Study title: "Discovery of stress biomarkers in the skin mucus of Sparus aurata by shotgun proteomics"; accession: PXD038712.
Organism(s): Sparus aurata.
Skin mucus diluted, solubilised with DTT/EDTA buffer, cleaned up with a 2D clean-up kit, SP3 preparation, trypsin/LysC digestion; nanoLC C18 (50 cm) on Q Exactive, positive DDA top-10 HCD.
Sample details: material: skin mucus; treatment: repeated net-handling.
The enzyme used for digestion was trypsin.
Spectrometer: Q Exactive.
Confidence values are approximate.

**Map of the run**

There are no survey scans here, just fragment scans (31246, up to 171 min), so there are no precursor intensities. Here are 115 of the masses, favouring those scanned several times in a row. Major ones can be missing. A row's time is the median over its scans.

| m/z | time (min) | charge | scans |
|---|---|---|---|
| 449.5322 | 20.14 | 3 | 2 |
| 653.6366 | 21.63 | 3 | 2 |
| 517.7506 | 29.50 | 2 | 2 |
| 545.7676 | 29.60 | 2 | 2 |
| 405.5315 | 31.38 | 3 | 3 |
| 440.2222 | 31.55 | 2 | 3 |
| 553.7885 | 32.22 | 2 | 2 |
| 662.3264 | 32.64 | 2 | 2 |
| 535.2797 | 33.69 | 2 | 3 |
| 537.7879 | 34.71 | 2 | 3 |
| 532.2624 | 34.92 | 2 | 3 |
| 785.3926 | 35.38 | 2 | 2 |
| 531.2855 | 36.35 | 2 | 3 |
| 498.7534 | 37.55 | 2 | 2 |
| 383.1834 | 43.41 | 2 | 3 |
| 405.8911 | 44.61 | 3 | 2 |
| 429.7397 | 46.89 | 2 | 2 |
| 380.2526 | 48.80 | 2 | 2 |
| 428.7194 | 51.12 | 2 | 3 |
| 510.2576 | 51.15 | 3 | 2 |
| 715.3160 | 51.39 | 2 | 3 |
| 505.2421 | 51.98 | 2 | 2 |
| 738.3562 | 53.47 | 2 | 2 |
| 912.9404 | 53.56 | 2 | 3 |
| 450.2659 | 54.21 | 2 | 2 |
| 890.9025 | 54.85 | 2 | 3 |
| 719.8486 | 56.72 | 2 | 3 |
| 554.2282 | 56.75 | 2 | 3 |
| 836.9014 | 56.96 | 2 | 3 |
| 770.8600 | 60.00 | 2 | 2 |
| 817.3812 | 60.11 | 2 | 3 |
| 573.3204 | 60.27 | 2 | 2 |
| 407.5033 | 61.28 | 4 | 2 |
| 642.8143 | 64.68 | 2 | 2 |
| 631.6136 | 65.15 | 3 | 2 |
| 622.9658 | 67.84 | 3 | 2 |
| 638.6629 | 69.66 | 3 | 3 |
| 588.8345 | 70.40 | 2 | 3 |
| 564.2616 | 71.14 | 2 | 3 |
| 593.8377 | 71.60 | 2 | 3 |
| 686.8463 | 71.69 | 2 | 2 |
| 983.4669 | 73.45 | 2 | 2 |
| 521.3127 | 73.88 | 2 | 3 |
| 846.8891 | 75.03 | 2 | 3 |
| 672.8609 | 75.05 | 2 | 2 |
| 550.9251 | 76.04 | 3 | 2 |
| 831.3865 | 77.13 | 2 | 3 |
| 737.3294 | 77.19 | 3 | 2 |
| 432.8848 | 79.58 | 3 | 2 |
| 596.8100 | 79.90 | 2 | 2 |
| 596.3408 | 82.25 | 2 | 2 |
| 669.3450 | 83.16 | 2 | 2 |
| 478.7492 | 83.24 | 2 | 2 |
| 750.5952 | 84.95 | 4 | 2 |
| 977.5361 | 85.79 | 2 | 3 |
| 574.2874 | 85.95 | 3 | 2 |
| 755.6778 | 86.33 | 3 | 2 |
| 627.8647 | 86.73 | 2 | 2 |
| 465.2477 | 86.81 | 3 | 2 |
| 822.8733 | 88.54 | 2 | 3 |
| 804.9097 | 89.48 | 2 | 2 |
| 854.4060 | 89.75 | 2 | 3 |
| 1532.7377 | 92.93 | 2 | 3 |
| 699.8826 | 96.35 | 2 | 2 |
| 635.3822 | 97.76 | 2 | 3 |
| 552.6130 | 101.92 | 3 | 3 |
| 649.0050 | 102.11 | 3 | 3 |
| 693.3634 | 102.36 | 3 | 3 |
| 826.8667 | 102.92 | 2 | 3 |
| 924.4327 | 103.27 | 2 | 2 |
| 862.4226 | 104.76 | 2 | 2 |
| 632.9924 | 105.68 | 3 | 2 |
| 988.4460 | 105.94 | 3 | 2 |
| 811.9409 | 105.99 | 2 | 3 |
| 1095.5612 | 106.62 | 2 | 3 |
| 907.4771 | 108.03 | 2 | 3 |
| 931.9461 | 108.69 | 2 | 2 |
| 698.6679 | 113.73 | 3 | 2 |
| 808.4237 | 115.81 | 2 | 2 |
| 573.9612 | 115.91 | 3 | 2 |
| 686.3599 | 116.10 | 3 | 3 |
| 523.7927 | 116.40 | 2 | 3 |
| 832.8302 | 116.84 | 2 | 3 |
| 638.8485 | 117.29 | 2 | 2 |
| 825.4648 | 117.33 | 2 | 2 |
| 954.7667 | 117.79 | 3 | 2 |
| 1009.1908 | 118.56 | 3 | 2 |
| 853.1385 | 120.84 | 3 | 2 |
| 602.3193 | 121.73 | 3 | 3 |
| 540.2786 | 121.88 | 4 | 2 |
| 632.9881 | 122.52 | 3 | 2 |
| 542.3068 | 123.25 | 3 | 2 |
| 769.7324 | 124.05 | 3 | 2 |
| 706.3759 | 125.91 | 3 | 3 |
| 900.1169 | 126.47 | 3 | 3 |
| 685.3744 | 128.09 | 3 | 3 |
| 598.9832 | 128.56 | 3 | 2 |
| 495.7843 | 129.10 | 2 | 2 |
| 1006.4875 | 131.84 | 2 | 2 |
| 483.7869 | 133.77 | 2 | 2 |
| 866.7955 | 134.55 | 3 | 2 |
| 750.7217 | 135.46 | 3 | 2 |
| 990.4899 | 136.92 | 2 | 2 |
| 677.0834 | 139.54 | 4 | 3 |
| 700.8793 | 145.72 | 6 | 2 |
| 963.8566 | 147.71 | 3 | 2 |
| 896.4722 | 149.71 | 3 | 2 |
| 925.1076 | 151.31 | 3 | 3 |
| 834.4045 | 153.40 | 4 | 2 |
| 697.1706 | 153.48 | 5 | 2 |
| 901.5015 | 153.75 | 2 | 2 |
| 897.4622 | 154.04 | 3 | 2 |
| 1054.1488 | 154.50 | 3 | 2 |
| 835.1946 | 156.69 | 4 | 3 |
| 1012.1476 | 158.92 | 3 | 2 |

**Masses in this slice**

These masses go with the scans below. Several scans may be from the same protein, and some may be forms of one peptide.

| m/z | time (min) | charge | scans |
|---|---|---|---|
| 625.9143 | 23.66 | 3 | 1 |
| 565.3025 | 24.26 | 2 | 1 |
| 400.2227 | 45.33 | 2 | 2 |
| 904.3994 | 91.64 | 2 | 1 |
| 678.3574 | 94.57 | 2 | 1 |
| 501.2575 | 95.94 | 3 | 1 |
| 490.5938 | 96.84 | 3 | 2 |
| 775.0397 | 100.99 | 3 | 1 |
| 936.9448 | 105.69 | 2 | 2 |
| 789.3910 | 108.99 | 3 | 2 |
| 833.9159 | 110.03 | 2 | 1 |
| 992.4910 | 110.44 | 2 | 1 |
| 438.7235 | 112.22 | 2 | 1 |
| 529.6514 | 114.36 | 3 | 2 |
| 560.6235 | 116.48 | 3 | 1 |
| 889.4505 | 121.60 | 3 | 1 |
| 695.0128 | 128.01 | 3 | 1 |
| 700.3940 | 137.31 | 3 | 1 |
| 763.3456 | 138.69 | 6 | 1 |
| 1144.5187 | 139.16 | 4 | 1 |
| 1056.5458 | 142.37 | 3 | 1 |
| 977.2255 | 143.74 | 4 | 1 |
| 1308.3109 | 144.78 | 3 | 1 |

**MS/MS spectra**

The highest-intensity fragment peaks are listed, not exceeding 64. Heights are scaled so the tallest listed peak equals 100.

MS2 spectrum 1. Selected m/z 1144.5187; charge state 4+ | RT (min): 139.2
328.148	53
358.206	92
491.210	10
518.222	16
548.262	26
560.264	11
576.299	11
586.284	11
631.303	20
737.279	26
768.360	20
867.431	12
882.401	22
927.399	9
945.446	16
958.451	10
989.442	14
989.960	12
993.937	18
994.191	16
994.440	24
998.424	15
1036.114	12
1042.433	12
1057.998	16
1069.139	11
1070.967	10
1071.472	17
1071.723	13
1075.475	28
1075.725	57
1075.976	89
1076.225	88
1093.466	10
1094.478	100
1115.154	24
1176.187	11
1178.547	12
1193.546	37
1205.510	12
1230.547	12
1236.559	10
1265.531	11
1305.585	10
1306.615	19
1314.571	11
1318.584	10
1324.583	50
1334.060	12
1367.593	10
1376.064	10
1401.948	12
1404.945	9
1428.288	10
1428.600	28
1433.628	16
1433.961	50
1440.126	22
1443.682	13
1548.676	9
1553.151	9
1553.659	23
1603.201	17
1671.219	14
Marked peaks:
328.148 internal PTE
358.206 y3
518.222 internal PGEYA
560.264 y5
586.284 b5-18
631.303 y6
768.360 y7
882.401 y8
945.446 y17^2+
1075.475 y38^4+
1075.725 y38^4+ iso1
1075.976 y38^4+ iso2
1076.225 y38^4+ iso3
1094.478 y10
1178.547 y21^2+
1193.546 y11
1324.583 y35^3+
1367.593 y36^3+
1433.628 y38^3+
1433.961 y38^3+ iso1
1443.682 y13
1553.151 y27^2+
1553.659 y27^2+ iso1
1671.219 y29^2+
Call: YLPTEPGEYAIHVTC(cam)DEEDIEHSPFMAHIVPDNHASDPNK, probability 90%
Source protein: Filamin B (FLNB, A0A671XU40)

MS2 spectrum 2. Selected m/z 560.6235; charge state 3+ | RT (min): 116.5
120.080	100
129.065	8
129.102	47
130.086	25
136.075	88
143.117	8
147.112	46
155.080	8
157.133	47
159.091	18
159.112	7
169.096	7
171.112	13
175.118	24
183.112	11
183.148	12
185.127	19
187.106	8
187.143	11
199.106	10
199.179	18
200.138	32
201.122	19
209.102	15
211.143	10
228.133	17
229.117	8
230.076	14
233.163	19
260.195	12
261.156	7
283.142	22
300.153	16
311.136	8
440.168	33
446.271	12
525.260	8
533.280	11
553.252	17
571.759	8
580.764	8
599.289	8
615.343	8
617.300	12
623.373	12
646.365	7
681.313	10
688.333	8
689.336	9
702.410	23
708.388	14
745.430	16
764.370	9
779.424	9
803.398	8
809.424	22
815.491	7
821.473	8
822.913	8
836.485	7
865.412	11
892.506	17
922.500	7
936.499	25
Marked peaks:
129.102 y1-18
130.086 y1-17
136.075 imm. Y
147.112 y1
187.143 y3^2+
260.195 y2
440.168 b4
525.260 a5
553.252 b5
623.373 y5
681.313 b6
836.485 y7
Call: HMGNLQYNVSYLLK, probability 99%
Source protein: Filamin B (FLNB, A0A671XU40)

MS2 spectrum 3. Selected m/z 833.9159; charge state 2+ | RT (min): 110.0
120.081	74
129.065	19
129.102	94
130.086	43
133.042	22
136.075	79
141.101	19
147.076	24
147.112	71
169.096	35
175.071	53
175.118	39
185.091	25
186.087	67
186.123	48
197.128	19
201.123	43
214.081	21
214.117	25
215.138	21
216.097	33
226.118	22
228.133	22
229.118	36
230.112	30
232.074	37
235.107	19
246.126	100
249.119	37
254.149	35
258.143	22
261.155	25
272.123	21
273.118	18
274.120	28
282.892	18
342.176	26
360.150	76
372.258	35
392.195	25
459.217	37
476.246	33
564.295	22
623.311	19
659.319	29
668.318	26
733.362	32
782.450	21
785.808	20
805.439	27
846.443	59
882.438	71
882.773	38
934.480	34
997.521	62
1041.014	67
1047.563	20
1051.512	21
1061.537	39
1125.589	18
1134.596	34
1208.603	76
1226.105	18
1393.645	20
Marked peaks:
120.081 imm. F
129.102 y1-18
130.086 y1-17
147.076 a2
147.112 y1
175.071 b2
214.081 b3-18
261.155 y2
273.118 internal SGQ
342.176 internal INN
360.150 b4
392.195 y3
459.217 b5
476.246 internal FSQI
733.362 y6
846.443 y7
1061.537 y9
1208.603 y10
Call: SSGQVFSQINNLMNK, probability 99%
Source protein: Dual E2 ubiquitin-conjugating enzyme/E3 ubiquitin-protein ligase BIRC6 (BIRC6, A0A671VE82)

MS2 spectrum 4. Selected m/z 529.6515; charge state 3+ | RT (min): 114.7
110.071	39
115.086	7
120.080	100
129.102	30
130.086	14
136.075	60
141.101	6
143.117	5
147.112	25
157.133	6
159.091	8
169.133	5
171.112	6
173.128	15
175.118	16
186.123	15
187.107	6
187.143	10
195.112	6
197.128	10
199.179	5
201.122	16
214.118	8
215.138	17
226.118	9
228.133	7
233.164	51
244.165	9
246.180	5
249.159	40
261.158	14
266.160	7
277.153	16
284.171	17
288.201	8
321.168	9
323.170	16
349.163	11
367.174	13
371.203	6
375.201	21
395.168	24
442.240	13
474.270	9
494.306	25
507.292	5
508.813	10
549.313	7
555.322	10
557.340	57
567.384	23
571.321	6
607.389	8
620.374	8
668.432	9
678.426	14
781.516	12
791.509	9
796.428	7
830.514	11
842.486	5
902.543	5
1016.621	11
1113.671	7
Marked peaks:
110.071 imm. H
120.080 imm. F
129.102 y1-18
130.086 y1-17
147.112 y1
169.133 internal VP-28
186.123 internal NV-28
195.112 internal PP
197.128 internal VP
214.118 internal NV
226.118 internal PQ
228.133 internal IN
233.164 a2
261.158 b2
266.160 y2-18
284.171 y2
323.170 internal PPQ
375.201 b3
474.270 b4
494.306 y4
507.292 internal PPQIA
508.813 y9^2+
557.340 y10^2+
571.321 b5
607.389 y5
620.374 internal PPQIAL
678.426 y6
791.509 y7
796.428 b7
902.543 y8-17
1016.621 y9
1113.671 y10
Call: FINVPPQIALPLHK, probability 99%
Source protein: Protein BCCIP homolog (BCCIP, A0A671Y4L9)

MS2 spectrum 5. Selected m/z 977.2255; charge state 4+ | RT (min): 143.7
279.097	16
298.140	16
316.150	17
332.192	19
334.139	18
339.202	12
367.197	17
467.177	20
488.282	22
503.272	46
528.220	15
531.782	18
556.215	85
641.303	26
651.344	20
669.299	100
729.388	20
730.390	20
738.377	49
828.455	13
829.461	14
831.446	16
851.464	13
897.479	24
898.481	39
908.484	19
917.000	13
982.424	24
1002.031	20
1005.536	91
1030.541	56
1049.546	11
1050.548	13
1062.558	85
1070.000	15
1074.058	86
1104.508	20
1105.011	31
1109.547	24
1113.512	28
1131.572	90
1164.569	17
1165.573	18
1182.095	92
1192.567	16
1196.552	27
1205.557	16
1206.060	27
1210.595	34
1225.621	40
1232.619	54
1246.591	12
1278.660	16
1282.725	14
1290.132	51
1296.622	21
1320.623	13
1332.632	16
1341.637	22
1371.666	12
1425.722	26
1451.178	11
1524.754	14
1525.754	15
Marked peaks:
332.192 y3
339.202 internal PLQ
488.282 y5
503.272 y10^2+
528.220 a5
531.782 y11^2+
556.215 b5
641.303 a6
651.344 y6
669.299 b6
738.377 y7
851.464 y8
908.484 y9
982.424 b9
1005.536 y10
1062.558 y11
1070.000 b19^2+
1104.508 b20-18^2+
1105.011 b20-17^2+
1113.512 b20^2+
1164.569 a11
1165.573 a11 iso1
1192.567 b11
1196.552 b22-18^2+
1205.557 b22^2+
1206.060 b22^2+ iso1
1225.621 y12
1296.622 b24-18^2+
1320.623 b12
1332.632 b25-17^2+
1451.178 b27^2+
Call: YN(-nh3)GTHIPESPLQFYVNHASSPSVTAYGPGLSYGVANK, probability 35%
Source protein: Filamin B (FLNB, A0A671XU40), if the peptide is right

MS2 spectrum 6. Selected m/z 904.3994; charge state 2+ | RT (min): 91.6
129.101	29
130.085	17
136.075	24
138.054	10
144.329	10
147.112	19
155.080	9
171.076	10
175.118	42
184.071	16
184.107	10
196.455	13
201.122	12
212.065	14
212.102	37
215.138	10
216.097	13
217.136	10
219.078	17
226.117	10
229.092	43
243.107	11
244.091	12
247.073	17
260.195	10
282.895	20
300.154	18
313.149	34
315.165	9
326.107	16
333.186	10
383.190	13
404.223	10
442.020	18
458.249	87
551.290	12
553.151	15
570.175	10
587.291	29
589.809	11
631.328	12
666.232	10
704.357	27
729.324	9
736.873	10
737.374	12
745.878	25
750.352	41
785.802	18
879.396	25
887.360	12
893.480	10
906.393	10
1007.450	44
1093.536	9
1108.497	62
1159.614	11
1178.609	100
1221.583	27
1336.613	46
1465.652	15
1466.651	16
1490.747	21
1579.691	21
Marked peaks:
136.075 imm. Y
175.118 y1
212.065 b2-17
215.138 internal LT
216.097 internal NE-28
229.092 b2
244.091 internal NE
326.107 b3-17
458.249 y3
570.175 b5-17
587.291 y4
750.352 y5
879.396 y6
1007.450 y7
1108.497 y8
1221.583 y9
1336.613 y10
1465.652 y11
1466.651 y11 iso1
1579.691 y12
Call: NNNEDLTQEYEPWR, probability 99%
Source protein: NF-kappa-B inhibitor alpha (nfkbiaa, A0A671VM44)
Further peaks fit a co-eluting peptide: DMAPNTPSTTQIFATGR [z=2] - b2 247.073, y3 333.186, y4 404.223, y5 551.290, y8 893.480, y11 1178.609, y14 1490.747

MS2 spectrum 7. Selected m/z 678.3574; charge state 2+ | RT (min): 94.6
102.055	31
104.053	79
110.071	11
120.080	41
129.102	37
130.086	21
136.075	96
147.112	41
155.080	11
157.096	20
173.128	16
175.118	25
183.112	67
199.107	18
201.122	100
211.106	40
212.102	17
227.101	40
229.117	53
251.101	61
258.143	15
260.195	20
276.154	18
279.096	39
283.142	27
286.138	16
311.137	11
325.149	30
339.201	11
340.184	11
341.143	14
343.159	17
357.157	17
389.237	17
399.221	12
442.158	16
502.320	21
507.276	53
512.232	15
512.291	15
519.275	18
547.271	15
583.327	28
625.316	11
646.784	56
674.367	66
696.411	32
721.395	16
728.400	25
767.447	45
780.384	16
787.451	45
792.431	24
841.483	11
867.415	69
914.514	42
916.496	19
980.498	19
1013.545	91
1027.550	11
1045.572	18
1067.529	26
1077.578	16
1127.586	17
Marked peaks:
102.055 a1
129.102 y1-18
130.086 y1-17
147.112 y1
201.122 a2
211.106 b2-18
229.117 b2
258.143 y2-18
276.154 y2
286.138 internal IGD
325.149 b3-18
340.184 internal PEI
341.143 internal NPE
343.159 b3
389.237 y3
399.221 internal IGDI
502.320 y4
507.276 y9^2+
512.232 internal PEIGD
625.316 internal PEIGDI
674.367 y6
787.451 y7
916.496 y8
1013.545 y9
1127.586 y10
Call: EVNPEIGDILEK, probability 99%
Source protein: Trifunctional enzyme subunit alpha, mitochondrial (HADHA, A0A671Z208)

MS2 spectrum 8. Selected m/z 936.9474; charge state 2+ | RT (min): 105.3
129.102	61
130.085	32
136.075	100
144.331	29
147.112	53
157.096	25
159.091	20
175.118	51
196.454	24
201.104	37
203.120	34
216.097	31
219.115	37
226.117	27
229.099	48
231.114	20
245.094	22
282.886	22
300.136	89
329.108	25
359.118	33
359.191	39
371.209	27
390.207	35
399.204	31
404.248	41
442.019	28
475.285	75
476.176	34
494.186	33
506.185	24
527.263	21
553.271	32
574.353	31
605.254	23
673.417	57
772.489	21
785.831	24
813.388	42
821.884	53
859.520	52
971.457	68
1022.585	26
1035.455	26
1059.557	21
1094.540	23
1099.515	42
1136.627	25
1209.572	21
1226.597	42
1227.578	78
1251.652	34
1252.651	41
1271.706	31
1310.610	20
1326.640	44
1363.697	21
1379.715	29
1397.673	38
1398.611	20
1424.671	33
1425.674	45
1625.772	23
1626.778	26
Marked peaks:
129.102 y1-18
130.085 y1-17
136.075 imm. Y
147.112 y1
216.097 internal ASG
329.108 b4-18
404.248 y4
475.285 y5
476.176 b5-18
494.186 b5
574.353 y6
673.417 y7
772.489 y8
859.520 y9
1022.585 y10
1136.627 y11
1251.652 y12
1252.651 y12 iso1
1379.715 y13
1398.611 b13
Call: SDSGFQDNYSVVVASGLK, probability 90%
Source protein: Dual E2 ubiquitin-conjugating enzyme/E3 ubiquitin-protein ligase BIRC6 (BIRC6, A0A671VE82)

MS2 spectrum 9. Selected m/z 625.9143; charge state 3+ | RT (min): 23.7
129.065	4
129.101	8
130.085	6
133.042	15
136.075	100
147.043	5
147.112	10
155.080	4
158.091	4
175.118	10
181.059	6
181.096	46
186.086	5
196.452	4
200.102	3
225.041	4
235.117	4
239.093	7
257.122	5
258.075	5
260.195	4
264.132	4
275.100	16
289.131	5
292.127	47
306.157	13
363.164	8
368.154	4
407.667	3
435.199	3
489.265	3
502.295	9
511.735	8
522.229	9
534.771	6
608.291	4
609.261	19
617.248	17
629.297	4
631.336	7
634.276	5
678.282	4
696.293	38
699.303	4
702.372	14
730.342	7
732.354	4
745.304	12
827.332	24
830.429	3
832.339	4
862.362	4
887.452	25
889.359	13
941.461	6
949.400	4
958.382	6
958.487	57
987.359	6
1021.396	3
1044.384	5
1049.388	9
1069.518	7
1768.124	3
Marked peaks:
133.042 imm. C(cam)
158.091 y1-17
175.118 y1
289.131 y2-17
306.157 y2
407.667 b7-18^2+
435.199 y3
522.229 y4
609.261 y5
617.248 b5
678.282 y6-18
696.293 y6
745.304 b6
827.332 y7
832.339 b7
889.359 b8
987.359 y8
1021.396 a9
1044.384 y9
1049.388 b9
Call: ERDTDQSGC(cam)MSSSEMR, probability 99%
Source protein: Calpain-2 catalytic subunit (LOC115597147, A0A671YMV5)
Further peaks fit a co-eluting peptide: YQAGQAENQIK [z=2] - y1 147.112, y2 260.195, b2 292.127, b3 363.164, y4 502.295, y5 631.336, y6 702.372, y7 830.429, b8 862.362, y8 887.452, y9 958.487

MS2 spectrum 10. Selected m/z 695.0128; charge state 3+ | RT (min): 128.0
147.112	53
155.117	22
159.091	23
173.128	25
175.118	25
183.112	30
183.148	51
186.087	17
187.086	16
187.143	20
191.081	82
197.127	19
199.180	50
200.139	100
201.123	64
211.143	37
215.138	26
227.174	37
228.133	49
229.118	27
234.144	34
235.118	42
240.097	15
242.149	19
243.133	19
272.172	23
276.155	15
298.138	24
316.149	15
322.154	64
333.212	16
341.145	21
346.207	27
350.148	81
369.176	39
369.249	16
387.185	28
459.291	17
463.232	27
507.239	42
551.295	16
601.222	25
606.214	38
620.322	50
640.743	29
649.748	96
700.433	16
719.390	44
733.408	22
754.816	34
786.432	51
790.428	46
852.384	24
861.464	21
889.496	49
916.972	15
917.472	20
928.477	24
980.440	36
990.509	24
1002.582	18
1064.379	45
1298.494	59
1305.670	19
Marked peaks:
147.112 y1
234.144 y2
507.239 y5
620.322 y6
733.408 y7
852.384 b8
861.464 y8
980.440 b9
990.509 y9
Call: NSPHSVTEQLEQILGDTSK, probability 90%
Source protein: Protein BCCIP homolog (BCCIP, A0A671Y4L9)

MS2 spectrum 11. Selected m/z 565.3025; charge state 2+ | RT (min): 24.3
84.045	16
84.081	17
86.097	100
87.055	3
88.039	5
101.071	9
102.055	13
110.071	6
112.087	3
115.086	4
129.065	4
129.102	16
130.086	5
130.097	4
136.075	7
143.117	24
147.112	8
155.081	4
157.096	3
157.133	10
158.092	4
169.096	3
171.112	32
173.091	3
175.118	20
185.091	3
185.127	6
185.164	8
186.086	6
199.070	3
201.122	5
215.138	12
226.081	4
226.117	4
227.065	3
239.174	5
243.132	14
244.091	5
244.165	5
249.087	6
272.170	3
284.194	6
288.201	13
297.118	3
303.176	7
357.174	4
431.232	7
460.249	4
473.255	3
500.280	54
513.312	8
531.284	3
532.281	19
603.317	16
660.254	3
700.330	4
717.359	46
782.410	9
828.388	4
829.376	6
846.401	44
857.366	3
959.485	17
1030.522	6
Marked peaks:
84.045 imm. E-18
86.097 imm. L/I
87.055 imm. N
101.071 imm. Q
102.055 imm. E
112.087 imm. R-17
143.117 a2
155.081 internal AT-18
157.133 internal AI-28
158.092 y1-17
171.112 b2
173.091 internal AT
175.118 y1
185.127 internal AI
186.086 internal NA
215.138 internal IE-28
226.081 internal EN-18
243.132 internal IE
244.091 internal EN
284.194 b3
303.176 y2
357.174 internal IEN
431.232 y3
532.281 y4
603.317 y5
700.330 y6-17
717.359 y6
828.388 y7-18
829.376 y7-17
846.401 y7
959.485 y8
1030.522 y9
Call: VAIENATQQR, probability 99%
Source protein: AT-rich interactive domain 2 (ARID2, A0A671VTE8)

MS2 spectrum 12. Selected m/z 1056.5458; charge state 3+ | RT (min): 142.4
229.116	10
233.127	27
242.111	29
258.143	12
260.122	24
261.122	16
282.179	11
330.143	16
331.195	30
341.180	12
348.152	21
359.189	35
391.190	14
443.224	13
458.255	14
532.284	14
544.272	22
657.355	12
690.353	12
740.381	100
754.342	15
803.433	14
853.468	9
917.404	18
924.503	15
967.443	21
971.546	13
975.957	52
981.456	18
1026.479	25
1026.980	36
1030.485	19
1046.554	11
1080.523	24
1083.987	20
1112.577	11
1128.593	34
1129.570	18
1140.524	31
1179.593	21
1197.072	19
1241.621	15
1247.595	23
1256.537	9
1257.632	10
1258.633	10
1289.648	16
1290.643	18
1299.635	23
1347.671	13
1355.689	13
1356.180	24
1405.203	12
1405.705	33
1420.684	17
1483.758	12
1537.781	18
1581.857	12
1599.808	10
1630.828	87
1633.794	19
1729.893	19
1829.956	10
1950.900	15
Marked peaks:
242.111 b3-18
258.143 internal TGV
260.122 b3
282.179 internal AIP
331.195 a4
341.180 b4-18
359.189 b4
458.255 b5
740.381 y6
853.468 y7
924.503 y8
1128.593 y10
1241.621 y23^2+
1257.632 y11
1258.633 y11 iso1
1355.689 y25^2+
1356.180 y25^2+ iso1
1405.203 y26^2+
1405.705 y26^2+ iso1
1420.684 y12
1537.781 b16
1630.828 y14
1729.893 y15
Call: TTGVVLDSGDGVTHVVPIYEGFAIPHSIMR, probability 90%
Source protein: Actin related protein 1B (ACTR1A, A0A671VYM3)

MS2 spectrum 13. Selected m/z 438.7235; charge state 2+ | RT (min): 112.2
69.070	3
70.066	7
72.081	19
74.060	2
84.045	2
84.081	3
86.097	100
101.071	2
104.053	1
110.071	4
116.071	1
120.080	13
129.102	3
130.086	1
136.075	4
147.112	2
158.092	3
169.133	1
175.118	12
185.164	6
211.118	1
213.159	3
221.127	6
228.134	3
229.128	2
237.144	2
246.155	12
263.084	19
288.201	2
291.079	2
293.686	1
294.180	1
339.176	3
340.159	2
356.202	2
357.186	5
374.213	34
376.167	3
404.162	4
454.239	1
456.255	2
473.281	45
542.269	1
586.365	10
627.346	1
Marked peaks:
72.081 imm. V
84.045 imm. Q-17
86.097 imm. L/I
101.071 imm. Q
120.080 imm. F
158.092 y1-17
175.118 y1
185.164 internal IV-28
213.159 internal IV
228.134 internal VQ
229.128 y2-17
237.144 y4^2+
246.155 y2
263.084 a2
291.079 b2
293.686 y5^2+
356.202 y3-18
357.186 y3-17
374.213 y3
376.167 a3
404.162 b3
456.255 y4-17
473.281 y4
586.365 y5
Call: C(pyrocam)FIVQAR, probability 75%
Source protein: Galactose-specific lectin nattectin-like (LOC115585363, A0A671YZV5), if the peptide is right

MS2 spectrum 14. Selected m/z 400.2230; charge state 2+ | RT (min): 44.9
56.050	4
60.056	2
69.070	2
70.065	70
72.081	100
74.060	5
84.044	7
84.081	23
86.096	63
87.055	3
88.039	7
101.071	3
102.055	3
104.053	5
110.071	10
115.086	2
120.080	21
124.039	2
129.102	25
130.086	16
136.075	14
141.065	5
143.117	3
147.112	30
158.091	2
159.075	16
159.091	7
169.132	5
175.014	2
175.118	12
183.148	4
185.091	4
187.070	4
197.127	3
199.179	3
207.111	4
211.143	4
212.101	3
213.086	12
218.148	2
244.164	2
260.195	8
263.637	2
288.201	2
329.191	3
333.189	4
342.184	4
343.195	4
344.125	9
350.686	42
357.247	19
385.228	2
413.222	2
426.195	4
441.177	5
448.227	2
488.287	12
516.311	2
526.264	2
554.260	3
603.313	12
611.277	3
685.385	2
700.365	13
Marked peaks:
70.065 imm. P
72.081 imm. V
84.081 imm. K-17
86.096 imm. L/I
88.039 imm. D
104.053 imm. M
129.102 y1-18
130.086 y1-17
147.112 y1
169.132 a2
183.148 internal PI-28
185.091 internal PD-28
197.127 b2
211.143 internal PI
213.086 internal PD
260.195 y2
342.184 internal MPI
344.125 internal PDM
350.686 y6^2+
357.247 y3
441.177 internal PDMP
488.287 y4
554.260 internal PDMPI
603.313 y5
700.365 y6
Call: VPDMPIK, probability 99%
Source protein: Filamin B (FLNB, A0A671XU40)

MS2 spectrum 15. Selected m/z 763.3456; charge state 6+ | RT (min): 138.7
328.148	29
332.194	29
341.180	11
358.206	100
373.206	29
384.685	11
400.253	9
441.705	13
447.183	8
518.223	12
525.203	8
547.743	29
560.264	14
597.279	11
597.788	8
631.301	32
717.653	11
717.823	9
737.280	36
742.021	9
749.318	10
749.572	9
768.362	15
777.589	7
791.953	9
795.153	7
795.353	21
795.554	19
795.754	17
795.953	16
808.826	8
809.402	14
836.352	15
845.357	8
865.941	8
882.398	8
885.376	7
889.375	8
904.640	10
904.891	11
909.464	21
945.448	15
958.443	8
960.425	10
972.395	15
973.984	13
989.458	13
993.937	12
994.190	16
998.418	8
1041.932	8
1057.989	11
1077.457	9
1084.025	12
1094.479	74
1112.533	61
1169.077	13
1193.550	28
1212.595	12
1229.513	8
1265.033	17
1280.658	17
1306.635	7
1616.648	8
The same neutral mass as scan 1, in a different charge state and at about the same time. Recurring here: that scan's y3, y5, y6, y7, y8, y10, y11 and y17^2+.
Marked peaks:
328.148 internal PTE
341.180 y3-17
358.206 y3
384.685 y7^2+
441.705 y8^2+
447.183 internal PGEY
518.223 internal PGEYA
547.743 y10^2+
560.264 y5
597.279 y11^2+
631.301 y6
768.362 y7
882.398 y8
945.448 y17^2+
1077.457 y10-17
1094.479 y10
1193.550 y11
1306.635 y12
Call: YLPTEPGEYAIHVTC(cam)DEEDIEHSPFMAHIVPDNHASDPNK, probability 60%
Source protein: Filamin B (FLNB, A0A671XU40), if the peptide is right

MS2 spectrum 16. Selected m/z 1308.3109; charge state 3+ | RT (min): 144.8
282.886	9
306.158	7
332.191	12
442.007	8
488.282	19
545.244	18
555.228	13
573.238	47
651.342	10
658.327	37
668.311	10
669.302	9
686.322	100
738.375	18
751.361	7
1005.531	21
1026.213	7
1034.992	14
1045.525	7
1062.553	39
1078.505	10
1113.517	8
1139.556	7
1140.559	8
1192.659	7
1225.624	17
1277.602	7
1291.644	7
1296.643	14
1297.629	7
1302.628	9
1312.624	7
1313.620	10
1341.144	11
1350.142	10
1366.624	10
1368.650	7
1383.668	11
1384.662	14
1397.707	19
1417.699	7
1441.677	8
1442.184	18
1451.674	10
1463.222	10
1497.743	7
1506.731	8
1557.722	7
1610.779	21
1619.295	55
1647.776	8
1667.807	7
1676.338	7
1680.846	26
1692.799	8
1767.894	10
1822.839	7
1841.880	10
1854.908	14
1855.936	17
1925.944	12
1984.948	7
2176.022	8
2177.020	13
Marked peaks:
332.191 y3
488.282 y5
545.244 a5
555.228 b5-18
573.238 b5
651.342 y6
658.327 a6
668.311 b6-18
669.302 b6-17
686.322 b6
738.375 y7
1005.531 y10
1034.992 b18^2+
1045.525 y11-17
1062.553 y11
1078.505 b19^2+
1113.517 b20-17^2+
1225.624 y12
1296.643 y13
1302.628 prec-17^3+
1341.144 b25-17^2+
1397.707 y14
1497.743 y29-17^2+
1610.779 y31-17^2+
1619.295 y31^2+
1647.776 b14
1680.846 y17
1767.894 y18
1854.908 y19
1925.944 y20
2177.020 y22
Call: YNGTHIPESPLQFYVNHASSPSVTAYGPGLSYGVANK, probability 90%
Source protein: Filamin B (FLNB, A0A671XU40)

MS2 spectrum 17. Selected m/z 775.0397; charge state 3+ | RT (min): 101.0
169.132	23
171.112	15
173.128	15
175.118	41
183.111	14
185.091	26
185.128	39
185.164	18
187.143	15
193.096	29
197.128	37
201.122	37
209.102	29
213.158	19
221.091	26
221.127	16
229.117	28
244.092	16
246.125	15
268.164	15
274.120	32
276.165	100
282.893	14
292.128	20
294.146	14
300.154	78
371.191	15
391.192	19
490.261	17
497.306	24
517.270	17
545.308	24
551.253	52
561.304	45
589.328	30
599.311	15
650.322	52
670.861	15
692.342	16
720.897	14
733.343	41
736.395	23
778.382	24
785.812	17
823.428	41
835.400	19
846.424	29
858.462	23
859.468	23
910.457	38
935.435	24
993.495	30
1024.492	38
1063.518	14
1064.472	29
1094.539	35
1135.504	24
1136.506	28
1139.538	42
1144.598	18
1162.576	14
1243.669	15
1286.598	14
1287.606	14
Marked peaks:
175.118 y1
209.102 b2
276.165 y2
391.192 y3
490.261 y4
551.253 b6
589.328 y5
650.322 b7
736.395 y6
778.382 b8
823.428 y7
835.400 b9
910.457 y8
1024.492 y9
1139.538 y10
1286.598 y11
1287.606 y11 iso1
Call: AHGDGLVQGTTFN(deam)NSSFVVDTR, probability 95%
Source protein: Filamin B (FLNB, A0A671XU40)

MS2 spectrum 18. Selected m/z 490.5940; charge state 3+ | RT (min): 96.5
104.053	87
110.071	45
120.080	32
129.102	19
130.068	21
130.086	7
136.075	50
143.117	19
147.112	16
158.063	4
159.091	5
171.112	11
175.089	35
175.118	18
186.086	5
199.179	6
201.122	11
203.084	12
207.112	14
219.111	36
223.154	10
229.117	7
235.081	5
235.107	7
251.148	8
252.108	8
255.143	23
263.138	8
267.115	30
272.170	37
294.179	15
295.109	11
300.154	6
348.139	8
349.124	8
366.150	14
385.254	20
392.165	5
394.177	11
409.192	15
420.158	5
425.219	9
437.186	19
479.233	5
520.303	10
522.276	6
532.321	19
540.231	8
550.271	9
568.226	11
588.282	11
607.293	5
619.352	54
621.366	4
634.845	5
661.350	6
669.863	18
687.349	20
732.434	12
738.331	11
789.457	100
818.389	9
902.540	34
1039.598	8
Marked peaks:
104.053 imm. M
110.071 imm. H
120.080 imm. F
143.117 internal IG-28
171.112 internal IG
175.089 a2
175.118 y1
186.086 internal AN
201.122 internal IS
203.084 b2
207.112 internal SF-28
223.154 internal HI-28
235.107 internal SF
251.148 internal HI
252.108 internal NH
255.143 y2-17
272.170 y2
366.150 internal NNH
385.254 y3
437.186 internal ANNH
479.233 internal NNHI
520.303 y9^2+
532.321 y4
540.231 a5
568.226 b5
619.352 y5
661.350 y12-17^2+
669.863 y12^2+
732.434 y6
738.331 b7
789.457 y7
902.540 y8
1039.598 y9
Call: MANNHIGISFIPR, probability 99%
Source protein: Filamin B (FLNB, A0A671XU40)

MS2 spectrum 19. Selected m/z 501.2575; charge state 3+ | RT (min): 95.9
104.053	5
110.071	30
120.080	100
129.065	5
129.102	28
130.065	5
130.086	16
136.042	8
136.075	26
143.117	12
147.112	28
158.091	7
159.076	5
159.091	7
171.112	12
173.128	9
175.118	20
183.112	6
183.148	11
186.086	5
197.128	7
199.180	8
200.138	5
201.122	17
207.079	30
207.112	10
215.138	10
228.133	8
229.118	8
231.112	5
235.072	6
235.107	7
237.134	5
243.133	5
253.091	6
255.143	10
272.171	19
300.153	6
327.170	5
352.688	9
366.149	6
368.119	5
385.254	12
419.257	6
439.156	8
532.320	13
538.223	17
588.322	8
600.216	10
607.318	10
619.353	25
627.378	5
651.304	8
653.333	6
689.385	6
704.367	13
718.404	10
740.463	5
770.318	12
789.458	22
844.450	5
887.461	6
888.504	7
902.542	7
Relative to scan 18, the neutral mass is about 31.99 Da heavier. Shared peaks include scan 18's y1, y2, y3, y4, y5, y7 and y8. Shifted by that mass: scan 18's b2 to 235.072, b5 to 600.216, b7 to 770.318.
Marked peaks:
104.053 imm. M
110.071 imm. H
120.080 imm. F
136.042 a1
143.117 internal IG-28
158.091 y1-17
171.112 internal IG
173.128 internal IS-28
175.118 y1
183.112 internal IS-18
186.086 internal AN
201.122 internal IS
207.079 a2
207.112 internal SF-28
235.072 b2
235.107 internal SF
255.143 y2-17
272.171 y2
366.149 internal NNH
385.254 y3
532.320 y4
600.216 b5
619.353 y5
770.318 b7
789.458 y7
902.542 y8
Call: M(diox)ANNHIGISFIPR, probability 85%
Source protein: Filamin B (FLNB, A0A671XU40)

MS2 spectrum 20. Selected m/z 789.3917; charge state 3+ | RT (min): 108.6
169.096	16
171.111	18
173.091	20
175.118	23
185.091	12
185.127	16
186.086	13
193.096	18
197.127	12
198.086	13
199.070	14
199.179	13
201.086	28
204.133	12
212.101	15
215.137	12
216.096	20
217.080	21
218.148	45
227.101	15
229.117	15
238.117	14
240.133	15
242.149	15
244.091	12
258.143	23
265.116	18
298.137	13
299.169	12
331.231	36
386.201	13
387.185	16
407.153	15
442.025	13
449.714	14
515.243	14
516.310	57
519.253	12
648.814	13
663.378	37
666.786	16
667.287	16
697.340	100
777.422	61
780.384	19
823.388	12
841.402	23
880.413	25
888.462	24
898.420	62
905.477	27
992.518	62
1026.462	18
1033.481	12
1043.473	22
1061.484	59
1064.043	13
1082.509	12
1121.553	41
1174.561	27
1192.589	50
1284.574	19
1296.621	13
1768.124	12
Marked peaks:
173.091 internal TA
185.127 internal LA
186.086 internal QG
198.086 internal SQ-18
199.070 internal ES-18
201.086 internal AE
216.096 internal SQ
217.080 internal ES
218.148 y2
229.117 internal VE
240.133 b3-18
242.149 internal QL
258.143 b3
299.169 internal GQL
331.231 y3
387.185 b4
515.243 b5
516.310 y5
663.378 y6
777.422 y7
823.388 b9-18
841.402 b9
880.413 b10-18
898.420 b10
905.477 y8
992.518 y9
1033.481 a11
1043.473 b11-18
1061.484 b11
1121.553 y10
1174.561 b12
1192.589 y11
Call: TGVEQGPTAGYLAESQNFGQLAK, probability 99%
Source protein: Trifunctional enzyme subunit alpha, mitochondrial (HADHA, A0A671Z208)

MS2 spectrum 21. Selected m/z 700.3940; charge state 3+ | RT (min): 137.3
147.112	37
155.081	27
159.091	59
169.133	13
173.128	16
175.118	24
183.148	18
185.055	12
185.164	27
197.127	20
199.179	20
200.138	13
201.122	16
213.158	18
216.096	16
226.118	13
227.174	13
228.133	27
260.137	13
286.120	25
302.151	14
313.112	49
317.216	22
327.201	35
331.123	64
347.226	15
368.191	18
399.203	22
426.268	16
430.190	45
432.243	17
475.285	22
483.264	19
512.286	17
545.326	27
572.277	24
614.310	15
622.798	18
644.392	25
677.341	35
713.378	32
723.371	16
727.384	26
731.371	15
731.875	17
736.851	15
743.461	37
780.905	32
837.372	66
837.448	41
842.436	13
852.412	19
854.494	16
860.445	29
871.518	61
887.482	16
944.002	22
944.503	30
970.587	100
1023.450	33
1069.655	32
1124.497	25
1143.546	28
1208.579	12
Marked peaks:
175.118 y1
185.164 a2
213.158 b2
327.201 b3
426.268 b4
731.371 y13^2+
731.875 y13^2+ iso1
780.905 y14^2+
837.448 y15^2+
944.002 y17^2+
944.503 y17^2+ iso1
Call: LVNVLVQLPLSGDREFSGR, probability 90%
Source protein: Dual E2 ubiquitin-conjugating enzyme/E3 ubiquitin-protein ligase BIRC6 (BIRC6, A0A671VE82)
Further peaks fit a co-eluting peptide: NKEELVFLTWC(cam)SDGASIK [z=3] - y1 147.112, y3 347.226, y5 475.285, b5 614.310, y7 677.341, b6 713.378, y8 837.372, b7 860.445, y9 1023.450, y10 1124.497

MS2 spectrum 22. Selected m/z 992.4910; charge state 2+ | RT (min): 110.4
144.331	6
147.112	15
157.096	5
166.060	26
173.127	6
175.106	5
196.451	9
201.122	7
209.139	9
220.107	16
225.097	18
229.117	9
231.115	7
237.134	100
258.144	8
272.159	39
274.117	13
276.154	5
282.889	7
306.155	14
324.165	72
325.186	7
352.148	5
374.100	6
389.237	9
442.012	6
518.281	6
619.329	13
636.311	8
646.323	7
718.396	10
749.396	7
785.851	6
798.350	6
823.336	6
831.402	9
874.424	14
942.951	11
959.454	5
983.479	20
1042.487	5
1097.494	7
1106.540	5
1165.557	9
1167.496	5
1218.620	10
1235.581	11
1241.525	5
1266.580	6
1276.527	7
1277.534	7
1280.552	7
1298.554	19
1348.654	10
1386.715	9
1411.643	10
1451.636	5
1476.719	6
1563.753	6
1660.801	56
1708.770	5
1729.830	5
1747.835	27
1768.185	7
Marked peaks:
147.112 y1
173.127 internal VT-28
201.122 internal VT
209.139 a2
225.097 internal HS
237.134 b2
258.144 y2-18
276.154 y2
306.155 b3-18
324.165 b3
389.237 y3
518.281 y4
619.329 y5
636.311 b7
718.396 y6
749.396 b8
874.424 y16^2+
942.951 y17^2+
983.479 prec-18^2+
1106.540 y9
1167.496 b11
1235.581 y10
1266.580 b12
1348.654 y11
1476.719 y13
1563.753 y14
1660.801 y15
1729.830 y16-18
1747.835 y16
Call: VHSPSGALEEC(cam)VVTELEK, probability 99%
Source protein: Filamin B (FLNB, A0A671XU40)

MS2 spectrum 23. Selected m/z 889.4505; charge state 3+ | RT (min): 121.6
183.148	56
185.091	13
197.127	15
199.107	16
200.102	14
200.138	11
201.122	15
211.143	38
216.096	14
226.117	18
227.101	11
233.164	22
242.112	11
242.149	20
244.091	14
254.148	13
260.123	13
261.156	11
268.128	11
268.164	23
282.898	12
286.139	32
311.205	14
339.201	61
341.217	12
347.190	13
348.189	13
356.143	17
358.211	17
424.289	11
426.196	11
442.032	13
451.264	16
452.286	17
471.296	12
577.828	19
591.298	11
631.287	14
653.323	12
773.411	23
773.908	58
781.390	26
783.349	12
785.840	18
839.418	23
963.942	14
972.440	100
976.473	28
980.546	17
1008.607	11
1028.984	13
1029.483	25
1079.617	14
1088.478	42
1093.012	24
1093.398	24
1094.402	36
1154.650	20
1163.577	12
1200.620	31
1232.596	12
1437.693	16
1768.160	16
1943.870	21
Marked peaks:
242.149 internal IGA
254.148 b3-18
268.164 internal PIG
339.201 internal PIGA
451.264 y3
452.286 internal PIGAI
653.323 y5
839.418 y7
972.440 y16^2+
976.473 y8
1028.984 y17^2+
1029.483 y17^2+ iso1
1093.012 y19^2+
1232.596 y10
1943.870 y16
Call: ASLPIGAIPSSYNYQQHSVSDYLR, probability 90%
Source protein: AT-rich interactive domain 2 (ARID2, A0A671VTE8)

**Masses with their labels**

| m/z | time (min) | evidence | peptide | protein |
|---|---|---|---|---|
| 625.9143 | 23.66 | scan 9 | ERDTDQSGC(cam)MSSSEMR | Calpain-2 catalytic subunit (A0A671YMV5) |
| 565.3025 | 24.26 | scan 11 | VAIENATQQR | ARID2 |
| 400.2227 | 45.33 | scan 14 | VPDMPIK | FLNB |
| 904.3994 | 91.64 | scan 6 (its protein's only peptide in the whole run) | NNNEDLTQEYEPWR | nfkbiaa (rests on one peptide) |
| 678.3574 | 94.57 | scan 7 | EVNPEIGDILEK | HADHA |
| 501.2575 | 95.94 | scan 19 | M(diox)ANNHIGISFIPR | FLNB |
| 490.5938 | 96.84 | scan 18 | MANNHIGISFIPR | FLNB |
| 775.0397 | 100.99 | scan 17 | AHGDGLVQGTTFN(deam)NSSFVVDTR | FLNB |
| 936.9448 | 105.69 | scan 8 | SDSGFQDNYSVVVASGLK | BIRC6 |
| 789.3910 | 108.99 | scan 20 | TGVEQGPTAGYLAESQNFGQLAK | HADHA |
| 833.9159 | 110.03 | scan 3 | SSGQVFSQINNLMNK | BIRC6 |
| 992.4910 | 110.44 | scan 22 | VHSPSGALEEC(cam)VVTELEK | FLNB |
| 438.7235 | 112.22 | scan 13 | C(pyrocam)FIVQAR (uncertain) | Galactose-specific lectin nattectin-like (A0A671YZV5), if the peptide is right |
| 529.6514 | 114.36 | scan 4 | FINVPPQIALPLHK | BCCIP |
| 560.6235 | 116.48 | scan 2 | HMGNLQYNVSYLLK | FLNB |
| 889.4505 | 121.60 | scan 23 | ASLPIGAIPSSYNYQQHSVSDYLR | ARID2 |
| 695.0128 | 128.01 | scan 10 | NSPHSVTEQLEQILGDTSK | BCCIP |
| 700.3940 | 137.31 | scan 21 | LVNVLVQLPLSGDREFSGR | BIRC6 |
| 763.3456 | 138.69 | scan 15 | YLPTEPGEYAIHVTC(cam)DEEDIEHSPFMAHIVPDNHASDPNK (uncertain) | FLNB, if the peptide is right |
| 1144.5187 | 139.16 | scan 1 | YLPTEPGEYAIHVTC(cam)DEEDIEHSPFMAHIVPDNHASDPNK | FLNB |
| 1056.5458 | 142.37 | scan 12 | TTGVVLDSGDGVTHVVPIYEGFAIPHSIMR | ACTR1A |
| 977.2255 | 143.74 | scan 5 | YN(-nh3)GTHIPESPLQFYVNHASSPSVTAYGPGLSYGVANK (only a guess) | FLNB, if the peptide is right |
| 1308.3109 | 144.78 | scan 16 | YNGTHIPESPLQFYVNHASSPSVTAYGPGLSYGVANK | FLNB |

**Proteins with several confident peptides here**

- Scans 1, 2, 14, 16, 17, 18, 19 and 22: 7 peptides of Filamin B (FLNB, A0A671XU40). These scans cover residues 150-156, 606-645, 1803-1839, 1958-1970, 2008-2029, 2324-2341 and 2566-2579 of its 2605 residues. Scans 5 and 15 may belong here too.
- Scans 3, 8 and 21: 3 peptides of Dual E2 ubiquitin-conjugating enzyme/E3 ubiquitin-protein ligase BIRC6 (BIRC6, A0A671VE82). These scans cover residues 642-656, 2986-3004 and 3998-4015 of its 4967 residues.
- Scans 4 and 10: 2 peptides of Protein BCCIP homolog (BCCIP, A0A671Y4L9). These scans cover residues 165-183 and 193-206 of its 321 residues.
- Scans 7 and 20: 2 peptides of Trifunctional enzyme subunit alpha, mitochondrial (HADHA, A0A671Z208). These scans cover residues 310-332 and 647-658 of its 763 residues.
- Scans 11 and 23: 2 peptides of AT-rich interactive domain 2 (ARID2, A0A671VTE8). These scans cover residues 120-143 and 1432-1441 of its 1687 residues.